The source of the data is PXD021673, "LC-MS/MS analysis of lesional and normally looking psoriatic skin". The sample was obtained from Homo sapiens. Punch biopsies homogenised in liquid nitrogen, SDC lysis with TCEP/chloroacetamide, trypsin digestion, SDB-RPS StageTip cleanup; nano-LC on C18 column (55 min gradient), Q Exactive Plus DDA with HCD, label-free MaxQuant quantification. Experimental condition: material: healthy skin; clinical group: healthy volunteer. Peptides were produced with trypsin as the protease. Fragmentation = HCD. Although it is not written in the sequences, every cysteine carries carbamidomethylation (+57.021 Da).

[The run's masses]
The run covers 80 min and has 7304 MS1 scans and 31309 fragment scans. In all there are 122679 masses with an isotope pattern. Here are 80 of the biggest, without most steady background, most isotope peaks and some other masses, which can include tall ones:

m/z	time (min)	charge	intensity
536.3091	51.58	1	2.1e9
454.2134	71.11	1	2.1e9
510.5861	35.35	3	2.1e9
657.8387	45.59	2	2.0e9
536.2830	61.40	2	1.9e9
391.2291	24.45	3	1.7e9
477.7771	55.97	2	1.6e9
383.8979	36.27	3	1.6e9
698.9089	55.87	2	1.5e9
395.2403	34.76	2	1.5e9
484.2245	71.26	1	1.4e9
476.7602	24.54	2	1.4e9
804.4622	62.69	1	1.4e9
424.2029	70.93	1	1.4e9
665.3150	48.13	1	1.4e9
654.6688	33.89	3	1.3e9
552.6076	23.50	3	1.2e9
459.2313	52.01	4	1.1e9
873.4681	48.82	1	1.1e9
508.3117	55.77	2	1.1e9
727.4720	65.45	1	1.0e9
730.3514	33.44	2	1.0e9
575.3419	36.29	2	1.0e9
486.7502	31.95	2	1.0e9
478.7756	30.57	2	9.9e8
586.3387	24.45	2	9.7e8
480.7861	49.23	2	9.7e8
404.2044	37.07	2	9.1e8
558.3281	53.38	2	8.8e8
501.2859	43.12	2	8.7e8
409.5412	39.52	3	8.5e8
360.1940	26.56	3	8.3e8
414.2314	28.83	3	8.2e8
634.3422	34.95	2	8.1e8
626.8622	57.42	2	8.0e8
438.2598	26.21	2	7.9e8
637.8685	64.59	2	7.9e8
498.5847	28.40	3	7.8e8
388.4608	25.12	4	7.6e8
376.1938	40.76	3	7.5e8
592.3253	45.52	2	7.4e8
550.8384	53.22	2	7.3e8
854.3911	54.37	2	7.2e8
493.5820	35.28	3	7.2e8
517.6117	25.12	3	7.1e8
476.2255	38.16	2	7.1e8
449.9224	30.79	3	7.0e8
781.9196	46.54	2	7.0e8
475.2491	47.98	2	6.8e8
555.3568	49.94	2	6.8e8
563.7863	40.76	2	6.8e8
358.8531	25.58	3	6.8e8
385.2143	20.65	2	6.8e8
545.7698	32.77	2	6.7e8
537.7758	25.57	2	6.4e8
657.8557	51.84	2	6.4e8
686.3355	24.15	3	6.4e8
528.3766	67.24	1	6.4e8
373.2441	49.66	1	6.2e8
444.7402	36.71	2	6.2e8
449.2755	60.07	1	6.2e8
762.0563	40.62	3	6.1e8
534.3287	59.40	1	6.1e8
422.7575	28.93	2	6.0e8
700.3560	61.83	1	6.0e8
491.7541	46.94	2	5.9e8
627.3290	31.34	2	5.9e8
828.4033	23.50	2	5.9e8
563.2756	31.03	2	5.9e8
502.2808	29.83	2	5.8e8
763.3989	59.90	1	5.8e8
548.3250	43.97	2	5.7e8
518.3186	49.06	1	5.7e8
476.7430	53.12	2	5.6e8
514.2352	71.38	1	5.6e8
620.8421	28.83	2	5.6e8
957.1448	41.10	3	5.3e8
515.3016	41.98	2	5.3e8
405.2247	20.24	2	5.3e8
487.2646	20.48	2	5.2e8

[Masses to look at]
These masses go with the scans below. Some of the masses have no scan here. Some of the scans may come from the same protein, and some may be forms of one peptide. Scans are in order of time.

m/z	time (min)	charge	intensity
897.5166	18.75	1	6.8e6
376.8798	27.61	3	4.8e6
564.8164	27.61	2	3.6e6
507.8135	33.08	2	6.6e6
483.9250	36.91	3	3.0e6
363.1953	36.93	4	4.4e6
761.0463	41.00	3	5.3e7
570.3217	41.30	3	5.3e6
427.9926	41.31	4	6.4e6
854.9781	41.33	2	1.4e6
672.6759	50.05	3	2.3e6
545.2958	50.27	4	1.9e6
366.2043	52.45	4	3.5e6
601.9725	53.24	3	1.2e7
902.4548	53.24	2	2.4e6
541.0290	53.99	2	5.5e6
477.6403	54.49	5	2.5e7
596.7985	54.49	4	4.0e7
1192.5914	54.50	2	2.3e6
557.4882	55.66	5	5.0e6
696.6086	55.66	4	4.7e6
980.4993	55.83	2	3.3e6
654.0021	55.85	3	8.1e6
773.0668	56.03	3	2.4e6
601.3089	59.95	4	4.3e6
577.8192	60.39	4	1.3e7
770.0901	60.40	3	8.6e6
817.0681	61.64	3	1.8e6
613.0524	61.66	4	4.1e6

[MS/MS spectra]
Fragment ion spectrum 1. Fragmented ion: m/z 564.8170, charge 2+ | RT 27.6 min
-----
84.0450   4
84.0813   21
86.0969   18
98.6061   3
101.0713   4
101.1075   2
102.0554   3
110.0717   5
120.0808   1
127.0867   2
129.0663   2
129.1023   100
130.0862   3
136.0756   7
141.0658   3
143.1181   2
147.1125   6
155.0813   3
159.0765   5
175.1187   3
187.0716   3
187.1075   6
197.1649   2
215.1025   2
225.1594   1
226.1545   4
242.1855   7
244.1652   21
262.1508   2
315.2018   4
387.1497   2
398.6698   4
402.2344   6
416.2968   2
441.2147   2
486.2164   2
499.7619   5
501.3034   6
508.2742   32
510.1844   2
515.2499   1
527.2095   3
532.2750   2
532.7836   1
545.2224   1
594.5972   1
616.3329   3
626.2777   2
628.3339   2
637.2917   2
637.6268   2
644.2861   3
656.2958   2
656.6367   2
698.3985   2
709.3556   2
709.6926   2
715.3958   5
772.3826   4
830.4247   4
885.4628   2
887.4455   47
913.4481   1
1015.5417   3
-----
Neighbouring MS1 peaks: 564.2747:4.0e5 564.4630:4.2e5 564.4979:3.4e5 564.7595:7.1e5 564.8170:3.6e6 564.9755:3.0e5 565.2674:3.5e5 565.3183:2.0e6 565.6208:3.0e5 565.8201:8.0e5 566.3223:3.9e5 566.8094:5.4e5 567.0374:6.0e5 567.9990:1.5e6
Peak labels: 147.11 -> y1 +K | 244.17 -> y2 +P | 315.20 -> y3 +A | 402.23 -> y4 +S | 501.30 -> y5 +V | 616.33 -> y6 +D | 715.40 -> y7 +V | 830.42 -> y8 +D | 887.45 -> y9 +G | 1015.54 -> y10 +K | 508.27 -> y10²⁺ | 242.19 -> b2 +IK | 628.33 -> b6 | 885.46 -> b9 +VSA | 129.10 -> y1-H2O | 130.09 -> y1-NH3 | 226.15 -> y2-H2O | 499.76 -> y10-NH3²⁺ | 225.16 -> b2-NH3 | 141.07 -> internal SA-H2O | 159.08 -> internal SA | 187.11 -> internal VS | 215.10 -> internal DV | 387.15 -> internal GDVD | 84.08 -> imm. K-NH3 | 86.10 -> imm. L/I | 101.11 -> imm. K
Ranking:
  IKGDVDVSAPK, 0.98
From: Neuroblast differentiation-associated protein AHNAK (AHNAK, Q09666)

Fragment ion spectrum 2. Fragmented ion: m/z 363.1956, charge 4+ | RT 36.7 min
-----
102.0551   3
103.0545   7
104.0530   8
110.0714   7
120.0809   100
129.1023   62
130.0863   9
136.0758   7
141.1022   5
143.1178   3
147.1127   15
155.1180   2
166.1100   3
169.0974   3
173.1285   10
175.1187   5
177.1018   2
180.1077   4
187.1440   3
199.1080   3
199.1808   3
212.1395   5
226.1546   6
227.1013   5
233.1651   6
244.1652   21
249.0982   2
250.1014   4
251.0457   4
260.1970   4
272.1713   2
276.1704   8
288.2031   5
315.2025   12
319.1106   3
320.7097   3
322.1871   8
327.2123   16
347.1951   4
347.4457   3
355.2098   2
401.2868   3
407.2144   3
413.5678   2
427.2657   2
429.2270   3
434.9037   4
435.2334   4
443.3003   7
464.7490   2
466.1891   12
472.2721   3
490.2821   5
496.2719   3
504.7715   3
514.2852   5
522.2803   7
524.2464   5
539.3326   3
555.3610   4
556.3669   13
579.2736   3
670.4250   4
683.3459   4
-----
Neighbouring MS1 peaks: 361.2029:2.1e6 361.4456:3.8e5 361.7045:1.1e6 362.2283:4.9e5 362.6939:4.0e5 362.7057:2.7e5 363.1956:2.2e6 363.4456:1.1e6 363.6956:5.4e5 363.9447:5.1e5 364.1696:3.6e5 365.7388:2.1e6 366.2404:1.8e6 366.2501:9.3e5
Peak labels: 147.11 -> y1 +K | 244.17 -> y2 +P | 315.20 -> y3 +A | 443.30 -> y4 +K | 670.43 -> y6 +NI | 522.28 -> y9²⁺ +PEM(ox) | 434.90 -> y11³⁺ +KM | 276.17 -> b2 +FK | 407.21 -> b3 +M | 129.10 -> y1-H2O | 130.09 -> y1-NH3 | 226.15 -> y2-H2O | 464.75 -> y8-H2O²⁺ | 490.28 -> y9-CH4SO²⁺ | 347.20 -> precursor-CH4SO⁴⁺ | 141.10 -> internal AP-CO | 169.10 -> internal AP | 199.11 -> internal PE-CO | 227.10 -> internal PE | 427.27 -> internal NIKA | 102.06 -> imm. E | 104.05 -> imm. M | 120.08 -> imm. F | 347.45 -> precursor-CH4SO⁴⁺ isotope
Ranking:
  FKMPEM(ox)NIKAPK, 0.90
  FKM(ox)PEMNIKAPK, 0.10
Positional isomers that this scan does not fully resolve.
From: Neuroblast differentiation-associated protein AHNAK (AHNAK, Q09666)

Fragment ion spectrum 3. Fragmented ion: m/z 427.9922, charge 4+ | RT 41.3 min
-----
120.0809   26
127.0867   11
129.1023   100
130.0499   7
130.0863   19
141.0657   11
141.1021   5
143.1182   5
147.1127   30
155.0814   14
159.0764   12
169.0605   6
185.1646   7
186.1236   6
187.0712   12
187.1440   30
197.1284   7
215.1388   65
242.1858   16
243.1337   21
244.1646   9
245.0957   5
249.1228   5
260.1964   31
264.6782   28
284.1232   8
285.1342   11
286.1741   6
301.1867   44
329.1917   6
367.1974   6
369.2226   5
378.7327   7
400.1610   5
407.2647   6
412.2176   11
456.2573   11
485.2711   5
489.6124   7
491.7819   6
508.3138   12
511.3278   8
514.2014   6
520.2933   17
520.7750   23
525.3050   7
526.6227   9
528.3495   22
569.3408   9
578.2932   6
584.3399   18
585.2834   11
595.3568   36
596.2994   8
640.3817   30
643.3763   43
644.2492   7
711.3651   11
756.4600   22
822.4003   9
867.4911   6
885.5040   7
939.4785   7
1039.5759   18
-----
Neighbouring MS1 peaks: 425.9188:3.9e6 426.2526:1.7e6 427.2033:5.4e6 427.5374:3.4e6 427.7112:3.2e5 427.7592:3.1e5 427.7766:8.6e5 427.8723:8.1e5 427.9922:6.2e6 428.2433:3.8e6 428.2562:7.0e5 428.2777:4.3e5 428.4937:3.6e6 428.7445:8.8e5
Peak labels: 147.11 -> y1 +K | 244.16 -> y2 +P | 301.19 -> y3 +G | 528.35 -> y5 +VK | 264.68 -> y5²⁺ | 643.38 -> y6 +D | 756.46 -> y7 +L | 378.73 -> y7²⁺ | 885.50 -> y8 +E | 491.78 -> y9²⁺ +P | 1039.58 -> y10 +G | 520.29 -> y10²⁺ | 584.34 -> y11²⁺ +K | 489.61 -> y14³⁺ +GEL | 243.13 -> b2 +LE | 129.10 -> y1-H2O | 130.09 -> y1-NH3 | 511.33 -> y5-NH3 | 867.49 -> y8-H2O | 215.14 -> a2 | 127.09 -> internal GP-CO | 155.08 -> internal GP | 159.08 -> internal EG-CO | 169.06 -> internal EG-H2O | 186.12 -> internal KG | 187.07 -> internal EG | 242.19 -> internal LK | 284.12 -> internal GPE | 412.22 -> internal KGPE
Ranking:
  LEGELKGPELDVKGPK, 0.99
From: Neuroblast differentiation-associated protein AHNAK (AHNAK, Q09666)

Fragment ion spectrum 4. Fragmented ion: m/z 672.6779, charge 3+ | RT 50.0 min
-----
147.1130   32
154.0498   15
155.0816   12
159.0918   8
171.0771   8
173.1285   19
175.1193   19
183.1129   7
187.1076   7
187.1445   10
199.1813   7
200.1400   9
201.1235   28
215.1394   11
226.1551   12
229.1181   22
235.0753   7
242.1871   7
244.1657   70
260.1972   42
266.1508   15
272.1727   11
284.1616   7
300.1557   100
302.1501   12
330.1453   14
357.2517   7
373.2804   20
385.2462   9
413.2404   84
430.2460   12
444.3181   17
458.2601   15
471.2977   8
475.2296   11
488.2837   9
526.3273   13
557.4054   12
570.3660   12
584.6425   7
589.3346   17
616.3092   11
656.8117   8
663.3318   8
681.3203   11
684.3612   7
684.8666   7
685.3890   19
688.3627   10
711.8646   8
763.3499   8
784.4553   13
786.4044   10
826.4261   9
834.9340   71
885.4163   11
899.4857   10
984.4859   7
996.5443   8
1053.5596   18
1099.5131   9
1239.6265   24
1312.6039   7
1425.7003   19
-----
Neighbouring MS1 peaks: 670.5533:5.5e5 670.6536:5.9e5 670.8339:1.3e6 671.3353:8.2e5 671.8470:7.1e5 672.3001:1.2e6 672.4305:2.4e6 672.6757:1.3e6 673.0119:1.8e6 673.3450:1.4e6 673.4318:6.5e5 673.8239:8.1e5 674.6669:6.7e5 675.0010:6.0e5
Peak labels: 147.11 -> y1 +K | 244.17 -> y2 +P | 357.25 -> y3 +L | 471.30 -> y4 +N | 570.37 -> y5 +V | 685.39 -> y6 +D | 784.46 -> y7 +V | 899.49 -> y8 +D | 996.54 -> y9 +P | 1053.56 -> y10 +G | 1239.63 -> y12 +GE | 684.36 -> y13²⁺ +K | 786.40 -> y15²⁺ +GF | 834.93 -> y16²⁺ +P | 201.12 -> b2 +IS | 226.16 -> y2-H2O | 826.43 -> y16-NH3²⁺ | 183.11 -> b2-H2O | 284.16 -> b3-CH4SO | 330.15 -> b3-H2O | 1099.51 -> b11-H2O | 173.13 -> a2 | 302.15 -> internal PGF | 430.25 -> internal PGFK | 616.31 -> internal PGFKGE | 684.87 -> y13²⁺ isotope
Ranking:
  ISM(ox)PGFKGEGPDVDVNLPK, 0.99
From: Neuroblast differentiation-associated protein AHNAK (AHNAK, Q09666)

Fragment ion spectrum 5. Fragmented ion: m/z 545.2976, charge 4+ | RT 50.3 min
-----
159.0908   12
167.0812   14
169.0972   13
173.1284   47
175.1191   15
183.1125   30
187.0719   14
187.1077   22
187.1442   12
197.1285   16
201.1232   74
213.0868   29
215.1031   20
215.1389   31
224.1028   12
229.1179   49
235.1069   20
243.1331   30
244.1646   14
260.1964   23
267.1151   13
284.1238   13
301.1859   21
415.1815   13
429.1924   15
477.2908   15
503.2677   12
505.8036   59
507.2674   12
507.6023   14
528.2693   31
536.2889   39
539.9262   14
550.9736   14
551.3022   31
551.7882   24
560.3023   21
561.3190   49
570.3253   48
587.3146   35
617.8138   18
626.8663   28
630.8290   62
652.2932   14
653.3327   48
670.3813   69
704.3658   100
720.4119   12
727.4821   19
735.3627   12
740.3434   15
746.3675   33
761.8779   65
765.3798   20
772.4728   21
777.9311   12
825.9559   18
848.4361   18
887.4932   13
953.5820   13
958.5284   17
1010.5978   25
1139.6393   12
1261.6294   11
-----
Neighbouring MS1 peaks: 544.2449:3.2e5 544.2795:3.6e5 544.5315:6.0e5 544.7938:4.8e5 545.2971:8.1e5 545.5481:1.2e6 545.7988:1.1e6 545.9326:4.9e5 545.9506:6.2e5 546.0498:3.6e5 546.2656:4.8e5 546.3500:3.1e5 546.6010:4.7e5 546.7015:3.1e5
Peak labels: 244.16 -> y2 +PK | 301.19 -> y3 +G | 727.48 -> y7 | 953.58 -> y9 +PE | 477.29 -> y9²⁺ | 1010.60 -> y10 +G | 505.80 -> y10²⁺ | 1139.64 -> y11 +E | 570.33 -> y11²⁺ | 626.87 -> y12²⁺ +L | 670.38 -> y13²⁺ +S | 825.96 -> y16²⁺ +PDV | 550.97 -> y16³⁺ | 215.10 -> b2 +VD | 528.27 -> b5 +IEA | 740.34 -> b7 +PD | 561.32 -> y11-H2O²⁺ | 187.11 -> a2 | 284.12 -> internal APD
Ranking:
  VDIEAPDVSLEGPEGKLKGPK, 0.99
From: Neuroblast differentiation-associated protein AHNAK (AHNAK, Q09666)

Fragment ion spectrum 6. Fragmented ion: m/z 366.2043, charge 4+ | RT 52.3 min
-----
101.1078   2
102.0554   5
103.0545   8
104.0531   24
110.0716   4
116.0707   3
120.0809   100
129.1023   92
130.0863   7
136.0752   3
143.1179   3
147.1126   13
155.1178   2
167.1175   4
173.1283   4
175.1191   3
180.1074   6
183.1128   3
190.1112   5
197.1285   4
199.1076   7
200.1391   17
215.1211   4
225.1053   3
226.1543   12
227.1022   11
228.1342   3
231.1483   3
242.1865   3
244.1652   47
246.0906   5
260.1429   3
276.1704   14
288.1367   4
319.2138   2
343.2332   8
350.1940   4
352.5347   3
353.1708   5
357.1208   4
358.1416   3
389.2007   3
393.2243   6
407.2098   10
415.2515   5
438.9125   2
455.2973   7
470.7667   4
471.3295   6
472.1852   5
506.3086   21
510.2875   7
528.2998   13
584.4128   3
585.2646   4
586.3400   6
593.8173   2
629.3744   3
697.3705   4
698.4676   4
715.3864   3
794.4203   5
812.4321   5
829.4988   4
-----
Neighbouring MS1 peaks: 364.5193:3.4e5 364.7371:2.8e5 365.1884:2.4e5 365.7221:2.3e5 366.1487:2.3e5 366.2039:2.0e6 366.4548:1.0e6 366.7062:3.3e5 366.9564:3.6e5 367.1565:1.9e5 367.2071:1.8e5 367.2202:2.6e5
Peak labels: 147.11 -> y1 +K | 244.17 -> y2 +P | 343.23 -> y3 +V | 471.33 -> y4 +K | 584.41 -> y5 +I | 829.50 -> y7 +MN | 415.25 -> y7²⁺ | 528.30 -> y9²⁺ +PE | 352.53 -> y9³⁺ | 593.82 -> y10²⁺ +M | 438.91 -> y11³⁺ +K | 276.17 -> b2 +FK | 407.21 -> b3 +M | 129.10 -> y1-H2O | 130.09 -> y1-NH3 | 226.15 -> y2-H2O | 470.77 -> y8-H2O²⁺ | 389.20 -> b3-H2O | 197.13 -> internal VP | 199.11 -> internal PE-CO | 200.14 -> internal NI-CO | 227.10 -> internal PE | 228.13 -> internal NI | 242.19 -> internal IK | 246.09 -> internal MN | 260.14 -> internal KM | 358.14 -> internal MPE | 455.30 -> internal NIKV | 472.19 -> internal PEMN | 101.11 -> imm. K | 102.06 -> imm. E | 104.05 -> imm. M | 120.08 -> imm. F
Ranking:
  FKMPEMNIKVPK, 0.99
From: Neuroblast differentiation-associated protein AHNAK (AHNAK, Q09666)

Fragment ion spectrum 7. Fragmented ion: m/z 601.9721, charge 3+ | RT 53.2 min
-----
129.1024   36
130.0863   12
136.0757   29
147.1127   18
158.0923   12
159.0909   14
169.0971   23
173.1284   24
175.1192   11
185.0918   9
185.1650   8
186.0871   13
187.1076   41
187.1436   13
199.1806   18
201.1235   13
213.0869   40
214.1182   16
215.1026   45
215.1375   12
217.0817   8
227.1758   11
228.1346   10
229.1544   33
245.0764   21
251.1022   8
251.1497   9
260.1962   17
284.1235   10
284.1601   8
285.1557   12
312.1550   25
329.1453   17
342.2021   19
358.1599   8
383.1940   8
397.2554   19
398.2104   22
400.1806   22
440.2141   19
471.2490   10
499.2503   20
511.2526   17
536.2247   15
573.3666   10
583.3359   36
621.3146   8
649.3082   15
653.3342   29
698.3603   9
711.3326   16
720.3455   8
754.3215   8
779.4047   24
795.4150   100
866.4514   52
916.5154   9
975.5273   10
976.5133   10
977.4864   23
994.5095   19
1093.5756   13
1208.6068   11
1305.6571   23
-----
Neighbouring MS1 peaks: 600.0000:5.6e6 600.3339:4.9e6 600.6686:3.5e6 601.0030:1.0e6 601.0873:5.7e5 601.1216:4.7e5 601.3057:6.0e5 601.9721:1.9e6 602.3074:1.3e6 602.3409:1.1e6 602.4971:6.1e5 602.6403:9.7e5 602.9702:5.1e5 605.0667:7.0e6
Peak labels: 147.11 -> y1 +K | 260.20 -> y2 +L | 397.26 -> y3 +H | 583.34 -> y4 +W | 698.36 -> y5 +D | 795.42 -> y6 +P | 398.21 -> y6²⁺ | 866.45 -> y7 +A | 994.51 -> y8 +Q | 1093.58 -> y9 +V | 1208.61 -> y10 +D | 1305.66 -> y11 +P | 653.33 -> y11²⁺ | 215.10 -> b2 +VD | 499.25 -> b5 +VNA | 711.33 -> b7 +PD | 129.10 -> y1-H2O | 130.09 -> y1-NH3 | 977.49 -> y8-NH3 | 187.11 -> a2 | 158.09 -> internal NA-CO | 169.10 -> internal AP | 185.09 -> internal PD-CO | 186.09 -> internal NA | 213.09 -> internal PD | 214.12 -> internal VN | 228.13 -> internal VQ | 251.15 -> internal HL | 284.12 -> internal APD | 285.16 -> internal VNA | 312.16 -> internal PDV | 329.15 -> internal DVN | 383.19 -> internal APDV | 400.18 -> internal DVNA | 440.21 -> internal PDVQ | 511.25 -> internal PDVQA | 536.22 -> internal PDWH | 649.31 -> internal PDWHL | 159.09 -> imm. W
Ranking:
  VDVNAPDVQAPDWHLK, 0.99
From: Neuroblast differentiation-associated protein AHNAK (AHNAK, Q09666)

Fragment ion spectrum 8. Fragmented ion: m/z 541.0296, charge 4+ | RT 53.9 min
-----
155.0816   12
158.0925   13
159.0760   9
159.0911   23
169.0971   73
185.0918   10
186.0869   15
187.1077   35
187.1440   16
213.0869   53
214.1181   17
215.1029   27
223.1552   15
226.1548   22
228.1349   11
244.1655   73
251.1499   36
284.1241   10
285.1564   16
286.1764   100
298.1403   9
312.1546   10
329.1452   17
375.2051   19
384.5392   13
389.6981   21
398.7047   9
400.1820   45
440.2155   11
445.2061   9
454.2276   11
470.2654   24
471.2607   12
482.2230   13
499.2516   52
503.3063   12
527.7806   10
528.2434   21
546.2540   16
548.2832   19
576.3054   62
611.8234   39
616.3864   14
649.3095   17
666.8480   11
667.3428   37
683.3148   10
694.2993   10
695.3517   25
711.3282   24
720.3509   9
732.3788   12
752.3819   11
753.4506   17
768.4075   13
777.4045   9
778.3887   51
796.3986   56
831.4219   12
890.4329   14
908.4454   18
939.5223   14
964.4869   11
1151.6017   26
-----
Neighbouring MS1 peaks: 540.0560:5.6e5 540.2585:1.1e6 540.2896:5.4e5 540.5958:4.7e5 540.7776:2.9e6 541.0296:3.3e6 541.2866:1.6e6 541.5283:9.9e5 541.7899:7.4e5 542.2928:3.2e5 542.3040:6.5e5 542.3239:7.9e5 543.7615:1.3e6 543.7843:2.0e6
Peak labels: 244.17 -> y2 +PK | 375.21 -> y3 +M | 503.31 -> y4 +K | 616.39 -> y5 +L | 753.45 -> y6 +H | 939.52 -> y7 +W | 470.27 -> y7²⁺ | 527.78 -> y8²⁺ +D | 1151.60 -> y9 +P | 576.31 -> y9²⁺ | 384.54 -> y9³⁺ | 611.82 -> y10²⁺ +A | 831.42 -> y14²⁺ | 215.10 -> b2 +VD | 499.25 -> b5 +VNA | 711.33 -> b7 +PD | 226.15 -> y2-H2O | 666.85 -> y11-H2O²⁺ | 667.34 -> y11-NH3²⁺ | 964.49 -> y17-H2O²⁺ | 482.22 -> b5-NH3 | 694.30 -> b7-NH3 | 187.11 -> a2 | 286.18 -> a3 | 158.09 -> internal NA-CO | 169.10 -> internal AP | 185.09 -> internal PD-CO | 186.09 -> internal NA | 213.09 -> internal PD | 214.12 -> internal VN | 223.16 -> internal HL-CO | 228.13 -> internal VQ | 251.15 -> internal HL | 284.12 -> internal APD | 285.16 -> internal VNA | 312.15 -> internal PDV | 329.15 -> internal DVN | 400.18 -> internal DVNA | 440.22 -> internal PDVQ | 649.31 -> internal PDWHL | 777.40 -> internal PDWHLK | 159.09 -> imm. W
Ranking:
  VDVNAPDVQAPDWHLKMPK at M+1, 0.99
From: Neuroblast differentiation-associated protein AHNAK (AHNAK, Q09666)

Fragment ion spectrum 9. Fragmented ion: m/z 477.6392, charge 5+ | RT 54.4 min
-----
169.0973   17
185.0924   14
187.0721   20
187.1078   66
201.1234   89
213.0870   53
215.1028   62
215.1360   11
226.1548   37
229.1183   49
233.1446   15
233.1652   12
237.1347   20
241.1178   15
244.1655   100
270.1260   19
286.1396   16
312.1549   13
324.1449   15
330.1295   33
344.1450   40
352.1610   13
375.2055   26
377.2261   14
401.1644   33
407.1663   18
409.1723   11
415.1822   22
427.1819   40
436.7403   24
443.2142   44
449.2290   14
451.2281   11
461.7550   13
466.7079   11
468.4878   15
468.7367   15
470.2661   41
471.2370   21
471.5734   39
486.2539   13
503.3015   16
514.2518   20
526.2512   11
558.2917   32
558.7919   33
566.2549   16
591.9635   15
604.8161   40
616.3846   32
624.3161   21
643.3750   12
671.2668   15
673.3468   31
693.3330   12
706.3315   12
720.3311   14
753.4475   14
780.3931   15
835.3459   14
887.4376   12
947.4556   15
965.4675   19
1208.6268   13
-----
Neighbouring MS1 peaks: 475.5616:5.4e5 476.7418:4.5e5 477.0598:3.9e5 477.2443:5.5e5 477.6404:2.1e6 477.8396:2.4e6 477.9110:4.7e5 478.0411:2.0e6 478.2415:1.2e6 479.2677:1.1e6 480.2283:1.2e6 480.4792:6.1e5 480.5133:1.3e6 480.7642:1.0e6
Peak labels: 244.17 -> y2 +PK | 375.21 -> y3 +M | 503.30 -> y4 +K | 616.38 -> y5 +L | 753.45 -> y6 +H | 377.23 -> y6²⁺ | 470.27 -> y7²⁺ +W | 1208.63 -> y10 +GPD | 604.82 -> y10²⁺ | 673.35 -> y11²⁺ +H | 449.23 -> y11³⁺ | 780.39 -> y13²⁺ +DV | 887.44 -> y15²⁺ +DV | 591.96 -> y15³⁺ | 624.32 -> y16³⁺ +P | 215.10 -> b2 +VD | 443.21 -> b4 +ID | 514.25 -> b5 +A | 226.15 -> y2-H2O | 461.76 -> y7-NH3²⁺ | 187.11 -> a2 | 486.25 -> a5 | 312.15 -> internal PDV | 330.13 -> internal DVD | 344.15 -> internal DID | 352.16 -> internal DVH | 407.17 -> internal HGPD | 415.18 -> internal DIDA | 427.18 -> internal PDVD | 451.23 -> internal VDVH | 526.25 -> internal PDVDV
Ranking:
  VDIDAPDVDVHGPDWHLKMPK, 0.99
From: Neuroblast differentiation-associated protein AHNAK (AHNAK, Q09666)

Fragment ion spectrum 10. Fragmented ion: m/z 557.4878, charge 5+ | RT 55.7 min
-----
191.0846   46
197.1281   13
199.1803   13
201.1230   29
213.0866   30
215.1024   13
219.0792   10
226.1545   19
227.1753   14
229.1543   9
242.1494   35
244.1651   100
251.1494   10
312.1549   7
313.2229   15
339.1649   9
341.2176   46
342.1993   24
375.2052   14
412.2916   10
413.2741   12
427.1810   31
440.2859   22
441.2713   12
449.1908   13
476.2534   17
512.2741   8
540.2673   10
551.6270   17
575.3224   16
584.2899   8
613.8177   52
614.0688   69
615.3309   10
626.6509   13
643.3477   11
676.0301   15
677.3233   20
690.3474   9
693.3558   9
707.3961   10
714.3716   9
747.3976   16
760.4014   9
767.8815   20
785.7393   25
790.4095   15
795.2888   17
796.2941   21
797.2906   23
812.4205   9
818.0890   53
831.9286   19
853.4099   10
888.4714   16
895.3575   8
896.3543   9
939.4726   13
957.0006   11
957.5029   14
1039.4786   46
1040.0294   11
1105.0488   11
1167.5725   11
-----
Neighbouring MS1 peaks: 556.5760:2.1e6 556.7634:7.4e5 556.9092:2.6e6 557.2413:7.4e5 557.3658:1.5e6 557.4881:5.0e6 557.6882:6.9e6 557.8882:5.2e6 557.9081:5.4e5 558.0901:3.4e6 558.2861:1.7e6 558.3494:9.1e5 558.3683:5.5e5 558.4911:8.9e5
Peak labels: 244.17 -> y2 +PK | 375.21 -> y3 +M | 476.25 -> y4 +T | 575.32 -> y5 +V | 690.35 -> y6 +D | 853.41 -> y7 +Y | 1039.48 -> y9 +GE | 1167.57 -> y10 +K | 584.29 -> y10²⁺ | 767.88 -> y14²⁺ | 831.93 -> y15²⁺ +K | 888.47 -> y16²⁺ +L | 957.00 -> y17²⁺ +H | 676.03 -> y18³⁺ +L | 714.37 -> y19³⁺ +D | 747.40 -> y20³⁺ +V | 785.74 -> y21³⁺ +D | 818.09 -> y22³⁺ +P | 201.12 -> b2 +IS | 1105.05 -> b20²⁺ | 226.15 -> y2-H2O | 312.15 -> internal PDV | 427.18 -> internal PDVD | 540.27 -> internal PDVDL | 677.32 -> internal PDVDLH | 957.50 -> y17²⁺ isotope
Ranking:
  ISMPDVDLHLKGPNVKGEYDVTMPK, 0.99
From: Neuroblast differentiation-associated protein AHNAK (AHNAK, Q09666)

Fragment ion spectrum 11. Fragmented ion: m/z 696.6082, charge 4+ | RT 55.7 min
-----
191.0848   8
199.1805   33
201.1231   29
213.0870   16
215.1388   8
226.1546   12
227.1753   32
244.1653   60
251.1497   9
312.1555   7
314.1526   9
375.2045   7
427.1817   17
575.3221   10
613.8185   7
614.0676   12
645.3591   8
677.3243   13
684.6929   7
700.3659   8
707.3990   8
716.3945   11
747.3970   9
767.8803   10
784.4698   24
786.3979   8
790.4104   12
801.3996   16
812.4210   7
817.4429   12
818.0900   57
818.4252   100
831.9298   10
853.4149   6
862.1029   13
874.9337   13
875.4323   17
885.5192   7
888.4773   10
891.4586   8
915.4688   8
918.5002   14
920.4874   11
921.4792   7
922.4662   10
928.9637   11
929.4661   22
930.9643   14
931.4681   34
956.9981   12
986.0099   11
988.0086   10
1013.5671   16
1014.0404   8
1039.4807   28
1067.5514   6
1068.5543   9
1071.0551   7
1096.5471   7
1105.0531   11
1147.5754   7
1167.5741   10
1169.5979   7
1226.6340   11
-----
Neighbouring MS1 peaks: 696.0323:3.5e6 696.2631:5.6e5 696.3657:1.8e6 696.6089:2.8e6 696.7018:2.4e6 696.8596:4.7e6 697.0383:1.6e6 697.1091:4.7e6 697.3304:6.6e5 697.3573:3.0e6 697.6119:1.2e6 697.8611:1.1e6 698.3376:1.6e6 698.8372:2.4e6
Same neutral mass as scan 10, in a different charge state and at about the same time. The peaks in common include that scan's y9, y10, y14²⁺, y15²⁺, y16²⁺, y17²⁺, y20³⁺ and y22³⁺.
Peak labels: 244.17 -> y2 +PK | 375.20 -> y3 +M | 575.32 -> y5 +VT | 853.41 -> y7 +YD | 1039.48 -> y9 +GE | 1167.57 -> y10 +K | 767.88 -> y14²⁺ | 831.93 -> y15²⁺ +K | 888.48 -> y16²⁺ +L | 957.00 -> y17²⁺ +H | 1071.06 -> y19²⁺ +DL | 747.40 -> y20³⁺ +V | 1226.63 -> y22²⁺ +PD | 818.09 -> y22³⁺ | 613.82 -> y22⁴⁺ | 201.12 -> b2 +IS | 1105.05 -> b20²⁺ | 226.15 -> y2-H2O | 1169.60 -> y21-NH3²⁺ | 314.15 -> b3-H2O | 1096.55 -> b20-NH3²⁺ | 312.16 -> internal PDV | 427.18 -> internal PDVD | 677.32 -> internal PDVDLH | 614.07 -> y22⁴⁺ isotope | 818.43 -> y22³⁺ isotope
Ranking:
  ISMPDVDLHLKGPNVKGEYDVTMPK, 0.99
From: Neuroblast differentiation-associated protein AHNAK (AHNAK, Q09666)

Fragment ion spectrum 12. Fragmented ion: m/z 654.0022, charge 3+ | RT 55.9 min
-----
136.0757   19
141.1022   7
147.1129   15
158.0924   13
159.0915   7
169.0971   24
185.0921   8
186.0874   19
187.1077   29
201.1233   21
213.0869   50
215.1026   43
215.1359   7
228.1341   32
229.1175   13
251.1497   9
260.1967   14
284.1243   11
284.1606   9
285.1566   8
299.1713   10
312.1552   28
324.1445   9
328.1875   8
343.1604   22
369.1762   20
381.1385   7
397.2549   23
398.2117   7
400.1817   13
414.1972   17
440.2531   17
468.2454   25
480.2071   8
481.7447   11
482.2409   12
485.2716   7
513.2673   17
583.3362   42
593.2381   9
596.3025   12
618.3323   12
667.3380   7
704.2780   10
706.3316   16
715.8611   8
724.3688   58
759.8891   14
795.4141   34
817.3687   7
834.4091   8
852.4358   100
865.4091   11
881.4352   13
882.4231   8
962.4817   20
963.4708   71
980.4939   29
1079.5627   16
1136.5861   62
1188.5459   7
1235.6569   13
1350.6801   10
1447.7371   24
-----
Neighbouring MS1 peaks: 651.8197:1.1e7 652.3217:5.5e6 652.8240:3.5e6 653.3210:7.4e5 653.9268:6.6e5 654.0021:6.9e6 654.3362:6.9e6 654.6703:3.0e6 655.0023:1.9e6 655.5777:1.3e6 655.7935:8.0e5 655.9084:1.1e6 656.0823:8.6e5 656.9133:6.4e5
Peak labels: 147.11 -> y1 +K | 260.20 -> y2 +L | 397.25 -> y3 +H | 583.34 -> y4 +W | 795.41 -> y6 +PD | 398.21 -> y6²⁺ | 852.44 -> y7 +G | 1079.56 -> y9 +VQ | 1136.59 -> y10 +G | 1235.66 -> y11 +V | 618.33 -> y11²⁺ | 1350.68 -> y12 +D | 1447.74 -> y13 +P | 724.37 -> y13²⁺ | 759.89 -> y14²⁺ +A | 215.10 -> b2 +VD | 328.19 -> b3 +I | 513.27 -> b5 +NA | 881.44 -> b9 | 481.74 -> y8-H2O²⁺ | 482.24 -> y8-NH3²⁺ | 715.86 -> y13-NH3²⁺ | 963.47 -> b10-NH3 | 187.11 -> a2 | 485.27 -> a5 | 980.49 -> precursor²⁺ | 141.10 -> internal AP-CO | 158.09 -> internal NA-CO | 169.10 -> internal AP | 185.09 -> internal PD-CO | 186.09 -> internal NA | 201.12 -> internal DI-CO | 213.09 -> internal PD | 228.13 -> internal IN | 229.12 -> internal DI | 251.15 -> internal HL | 284.12 -> internal APD | 285.16 -> internal GVQ | 299.17 -> internal INA | 312.16 -> internal PDV | 324.14 -> internal WH | 343.16 -> internal DIN | 369.18 -> internal PDVG | 414.20 -> internal DINA | 468.25 -> internal PDVGV | 596.30 -> internal PDVGVQ | 159.09 -> imm. W
Ranking:
  VDINAPDVGVQGPDWHLK, 0.99
From: Neuroblast differentiation-associated protein AHNAK (AHNAK, Q09666)

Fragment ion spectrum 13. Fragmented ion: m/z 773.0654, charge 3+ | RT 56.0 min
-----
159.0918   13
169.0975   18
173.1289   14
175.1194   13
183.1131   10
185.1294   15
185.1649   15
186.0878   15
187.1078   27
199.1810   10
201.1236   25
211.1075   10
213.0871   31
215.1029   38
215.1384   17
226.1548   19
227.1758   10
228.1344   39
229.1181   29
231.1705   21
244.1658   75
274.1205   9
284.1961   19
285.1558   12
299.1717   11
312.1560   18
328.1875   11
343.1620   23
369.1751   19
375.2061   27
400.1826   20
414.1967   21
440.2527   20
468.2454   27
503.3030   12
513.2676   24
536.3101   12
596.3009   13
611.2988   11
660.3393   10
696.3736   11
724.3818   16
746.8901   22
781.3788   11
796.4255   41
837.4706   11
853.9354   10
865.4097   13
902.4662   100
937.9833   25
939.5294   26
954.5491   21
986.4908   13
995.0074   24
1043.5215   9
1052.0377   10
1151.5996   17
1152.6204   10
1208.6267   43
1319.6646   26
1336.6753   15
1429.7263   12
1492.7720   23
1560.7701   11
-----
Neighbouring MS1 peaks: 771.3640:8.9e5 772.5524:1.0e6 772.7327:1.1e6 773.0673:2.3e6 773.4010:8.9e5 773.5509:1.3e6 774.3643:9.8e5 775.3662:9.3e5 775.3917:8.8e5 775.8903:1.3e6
Peak labels: 244.17 -> y2 +PK | 375.21 -> y3 +M | 503.30 -> y4 +K | 939.53 -> y7 +WHL | 1151.60 -> y9 +PD | 1208.63 -> y10 +G | 1336.68 -> y11 +Q | 1492.77 -> y13 +GV | 746.89 -> y13²⁺ | 796.43 -> y14²⁺ +V | 853.94 -> y15²⁺ +D | 902.47 -> y16²⁺ +P | 937.98 -> y17²⁺ +A | 995.01 -> y18²⁺ +N | 215.10 -> b2 +VD | 328.19 -> b3 +I | 513.27 -> b5 +NA | 226.15 -> y2-H2O | 596.30 -> y10-NH3²⁺ | 1319.66 -> y11-NH3 | 660.34 -> y11-NH3²⁺ | 986.49 -> y18-NH3²⁺ | 187.11 -> a2 | 169.10 -> internal AP | 186.09 -> internal NA | 201.12 -> internal DI-CO | 213.09 -> internal PD | 228.13 -> internal IN | 229.12 -> internal DI | 285.16 -> internal GVQ | 299.17 -> internal INA | 312.16 -> internal PDV | 343.16 -> internal DIN | 369.18 -> internal PDVG | 414.20 -> internal DINA | 468.25 -> internal PDVGV | 159.09 -> imm. W
Ranking:
  VDINAPDVGVQGPDWHLKMPK at M+1, 0.99
From: Neuroblast differentiation-associated protein AHNAK (AHNAK, Q09666)

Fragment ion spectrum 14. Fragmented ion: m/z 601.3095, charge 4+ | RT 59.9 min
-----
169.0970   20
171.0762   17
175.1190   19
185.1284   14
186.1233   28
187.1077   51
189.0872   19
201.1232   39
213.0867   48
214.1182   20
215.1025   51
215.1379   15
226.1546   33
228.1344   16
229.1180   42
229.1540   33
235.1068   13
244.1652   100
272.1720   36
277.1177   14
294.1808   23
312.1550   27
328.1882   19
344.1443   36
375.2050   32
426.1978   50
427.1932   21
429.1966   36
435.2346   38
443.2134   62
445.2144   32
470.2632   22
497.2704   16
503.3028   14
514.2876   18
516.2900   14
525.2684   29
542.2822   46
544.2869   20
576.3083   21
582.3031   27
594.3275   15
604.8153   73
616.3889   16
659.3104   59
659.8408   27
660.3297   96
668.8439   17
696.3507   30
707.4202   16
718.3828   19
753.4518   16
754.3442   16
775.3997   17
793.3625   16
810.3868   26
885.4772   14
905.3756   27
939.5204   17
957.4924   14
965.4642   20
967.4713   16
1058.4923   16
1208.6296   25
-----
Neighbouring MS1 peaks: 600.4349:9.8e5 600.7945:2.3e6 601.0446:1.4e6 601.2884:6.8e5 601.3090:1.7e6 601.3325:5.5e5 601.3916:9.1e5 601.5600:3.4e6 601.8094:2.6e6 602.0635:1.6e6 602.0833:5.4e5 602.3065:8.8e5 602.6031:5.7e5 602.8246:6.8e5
Peak labels: 244.17 -> y2 +PK | 375.21 -> y3 +M | 503.30 -> y4 +K | 616.39 -> y5 +L | 753.45 -> y6 +H | 939.52 -> y7 +W | 470.26 -> y7²⁺ | 576.31 -> y9²⁺ +PD | 1208.63 -> y10 +G | 604.82 -> y10²⁺ | 668.84 -> y11²⁺ +Q | 718.38 -> y12²⁺ +V | 775.40 -> y13²⁺ +N | 215.10 -> b2 +VD | 328.19 -> b3 +I | 443.21 -> b4 +D | 542.28 -> b5 +V | 967.47 -> b9 | 226.15 -> y2-H2O | 659.84 -> y11-H2O²⁺ | 660.33 -> y11-NH3²⁺ | 187.11 -> a2 | 514.29 -> a5 | 186.12 -> internal VN-CO | 201.12 -> internal DI-CO | 213.09 -> internal PD | 214.12 -> internal VN | 228.13 -> internal VQ | 229.12 -> internal DI | 312.16 -> internal DVP | 344.14 -> internal DID | 426.20 -> internal PDVN | 525.27 -> internal PDVNV
Ranking:
  VDIDVPDVNVQGPDWHLKMPK, 0.99
From: Neuroblast differentiation-associated protein AHNAK (AHNAK, Q09666)

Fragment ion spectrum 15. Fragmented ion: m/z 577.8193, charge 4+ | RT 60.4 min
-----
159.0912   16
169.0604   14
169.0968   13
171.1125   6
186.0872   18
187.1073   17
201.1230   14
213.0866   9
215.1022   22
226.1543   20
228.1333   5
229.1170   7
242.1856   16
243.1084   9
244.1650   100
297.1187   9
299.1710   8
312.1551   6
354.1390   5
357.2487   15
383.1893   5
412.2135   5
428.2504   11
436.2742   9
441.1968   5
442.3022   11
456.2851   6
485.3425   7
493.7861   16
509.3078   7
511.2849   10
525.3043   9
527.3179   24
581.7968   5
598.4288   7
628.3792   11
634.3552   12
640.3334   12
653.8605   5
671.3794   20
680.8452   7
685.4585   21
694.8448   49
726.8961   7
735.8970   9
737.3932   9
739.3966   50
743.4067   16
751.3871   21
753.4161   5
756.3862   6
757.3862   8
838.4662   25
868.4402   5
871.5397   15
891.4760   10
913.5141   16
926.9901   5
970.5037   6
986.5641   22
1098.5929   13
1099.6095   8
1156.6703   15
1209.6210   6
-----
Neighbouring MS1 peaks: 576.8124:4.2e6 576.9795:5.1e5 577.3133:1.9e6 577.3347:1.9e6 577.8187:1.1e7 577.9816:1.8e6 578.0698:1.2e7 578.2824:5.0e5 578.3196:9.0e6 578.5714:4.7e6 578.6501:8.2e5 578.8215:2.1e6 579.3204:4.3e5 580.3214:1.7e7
Peak labels: 244.17 -> y2 +PK | 357.25 -> y3 +I | 485.34 -> y4 +K | 598.43 -> y5 +L | 685.46 -> y6 +S | 871.54 -> y7 +W | 436.27 -> y7²⁺ | 986.56 -> y8 +D | 493.79 -> y8²⁺ | 1156.67 -> y10 +GL | 671.38 -> y12²⁺ +GQ | 735.90 -> y13²⁺ +E | 891.48 -> y16²⁺ +PDV | 926.99 -> y17²⁺ +A | 215.10 -> b2 +VD | 456.29 -> b4 +IK | 527.32 -> b5 +A | 739.40 -> b7 +PD | 838.47 -> b8 +V | 226.15 -> y2-H2O | 634.36 -> y11-NH3²⁺ | 726.90 -> y13-H2O²⁺ | 509.31 -> b5-H2O | 187.11 -> a2 | 169.10 -> internal AP | 171.11 -> internal GL | 186.09 -> internal GQ | 201.12 -> internal SL | 213.09 -> internal PD | 229.12 -> internal DI | 242.19 -> internal IK | 243.11 -> internal GQG | 299.17 -> internal QGL | 312.16 -> internal PDV | 383.19 -> internal APDV | 428.25 -> internal DIKA | 441.20 -> internal PDVE | 442.30 -> internal SLKI | 159.09 -> imm. W
Ranking:
  VDIKAPDVEGQGLDWSLKIPK, 0.99
From: Neuroblast differentiation-associated protein AHNAK (AHNAK, Q09666)

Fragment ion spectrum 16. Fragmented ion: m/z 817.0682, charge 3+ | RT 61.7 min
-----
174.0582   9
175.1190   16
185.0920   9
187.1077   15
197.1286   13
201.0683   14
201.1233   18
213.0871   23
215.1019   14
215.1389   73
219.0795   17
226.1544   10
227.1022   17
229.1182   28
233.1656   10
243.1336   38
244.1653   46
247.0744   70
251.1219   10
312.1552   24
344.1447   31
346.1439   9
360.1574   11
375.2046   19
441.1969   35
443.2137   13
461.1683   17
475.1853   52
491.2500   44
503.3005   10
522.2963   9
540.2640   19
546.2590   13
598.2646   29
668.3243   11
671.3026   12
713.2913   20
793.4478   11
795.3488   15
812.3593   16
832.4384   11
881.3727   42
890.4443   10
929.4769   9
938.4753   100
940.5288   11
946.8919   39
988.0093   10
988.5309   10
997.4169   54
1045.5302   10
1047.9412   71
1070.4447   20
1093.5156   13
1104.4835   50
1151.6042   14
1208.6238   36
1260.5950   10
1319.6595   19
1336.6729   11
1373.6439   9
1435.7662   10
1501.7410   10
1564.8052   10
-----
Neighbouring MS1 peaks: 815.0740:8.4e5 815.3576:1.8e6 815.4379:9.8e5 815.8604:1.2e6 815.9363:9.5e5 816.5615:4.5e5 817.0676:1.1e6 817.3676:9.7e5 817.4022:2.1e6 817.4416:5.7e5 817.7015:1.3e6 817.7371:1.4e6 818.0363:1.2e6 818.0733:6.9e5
Peak labels: 244.17 -> y2 +PK | 375.20 -> y3 +M | 503.30 -> y4 +K | 1151.60 -> y9 | 1208.62 -> y10 +G | 1336.67 -> y11 +Q | 1435.77 -> y12 +V | 1564.81 -> y13 +E | 832.44 -> y14²⁺ +V | 938.48 -> y16²⁺ +PD | 988.01 -> y17²⁺ +V | 1045.53 -> y18²⁺ +D | 247.07 -> b2 +MD | 360.16 -> b3 +I | 475.19 -> b4 +D | 671.30 -> b6 +VP | 226.15 -> y2-H2O | 1319.66 -> y11-NH3 | 929.48 -> y16-H2O²⁺ | 219.08 -> a2 | 312.16 -> internal DVP | 344.14 -> internal DID | 441.20 -> internal PDVE | 443.21 -> internal DIDV | 540.26 -> internal PDVEV | 668.32 -> internal PDVEVQ
Ranking:
  MDIDVPDVEVQGPDWHLKMPK, 0.99
From: Neuroblast differentiation-associated protein AHNAK (AHNAK, Q09666)

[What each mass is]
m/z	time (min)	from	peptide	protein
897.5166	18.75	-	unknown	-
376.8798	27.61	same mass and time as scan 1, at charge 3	IKGDVDVSAPK	AHNAK
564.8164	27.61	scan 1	IKGDVDVSAPK	AHNAK
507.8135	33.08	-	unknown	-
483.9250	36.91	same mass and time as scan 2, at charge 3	FKMPEM(ox)NIKAPK (site uncertain)	AHNAK
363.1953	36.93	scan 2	FKMPEM(ox)NIKAPK (site uncertain)	AHNAK
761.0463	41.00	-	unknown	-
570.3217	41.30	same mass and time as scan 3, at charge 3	LEGELKGPELDVKGPK	AHNAK
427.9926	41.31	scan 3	LEGELKGPELDVKGPK	AHNAK
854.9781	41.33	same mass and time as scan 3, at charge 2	LEGELKGPELDVKGPK	AHNAK
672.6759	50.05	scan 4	ISM(ox)PGFKGEGPDVDVNLPK	AHNAK
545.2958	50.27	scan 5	VDIEAPDVSLEGPEGKLKGPK	AHNAK
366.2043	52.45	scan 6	FKMPEMNIKVPK	AHNAK
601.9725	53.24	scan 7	VDVNAPDVQAPDWHLK	AHNAK
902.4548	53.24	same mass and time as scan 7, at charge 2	VDVNAPDVQAPDWHLK	AHNAK
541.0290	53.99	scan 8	VDVNAPDVQAPDWHLKMPK at M+1	AHNAK
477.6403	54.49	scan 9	VDIDAPDVDVHGPDWHLKMPK	AHNAK
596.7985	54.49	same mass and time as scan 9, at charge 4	VDIDAPDVDVHGPDWHLKMPK	AHNAK
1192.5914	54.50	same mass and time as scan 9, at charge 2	VDIDAPDVDVHGPDWHLKMPK	AHNAK
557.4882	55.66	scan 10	ISMPDVDLHLKGPNVKGEYDVTMPK	AHNAK
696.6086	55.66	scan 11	ISMPDVDLHLKGPNVKGEYDVTMPK	AHNAK
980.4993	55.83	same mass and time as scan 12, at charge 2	VDINAPDVGVQGPDWHLK	AHNAK
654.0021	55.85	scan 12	VDINAPDVGVQGPDWHLK	AHNAK
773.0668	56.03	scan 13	VDINAPDVGVQGPDWHLKMPK at M+1	AHNAK
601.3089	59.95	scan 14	VDIDVPDVNVQGPDWHLKMPK	AHNAK
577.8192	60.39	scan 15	VDIKAPDVEGQGLDWSLKIPK	AHNAK
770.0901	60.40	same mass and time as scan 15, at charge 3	VDIKAPDVEGQGLDWSLKIPK	AHNAK
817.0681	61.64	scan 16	MDIDVPDVEVQGPDWHLKMPK	AHNAK
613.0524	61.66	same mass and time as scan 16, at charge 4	MDIDVPDVEVQGPDWHLKMPK	AHNAK

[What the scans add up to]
- Scans 1, 2, 3, 4, 5, 6, 7, 8, 9, 10, 11, 12, 13, 14, 15 and 16: 15 peptides of Neuroblast differentiation-associated protein AHNAK (AHNAK, Q09666). These scans cover residues 731-751, 806-842, 859-879, 934-945, 1108-1128, 1162-1182, 2326-2352, 2494-2512, 2620-2640, 2774-2792 and 2876-2896 of its 5890 residues.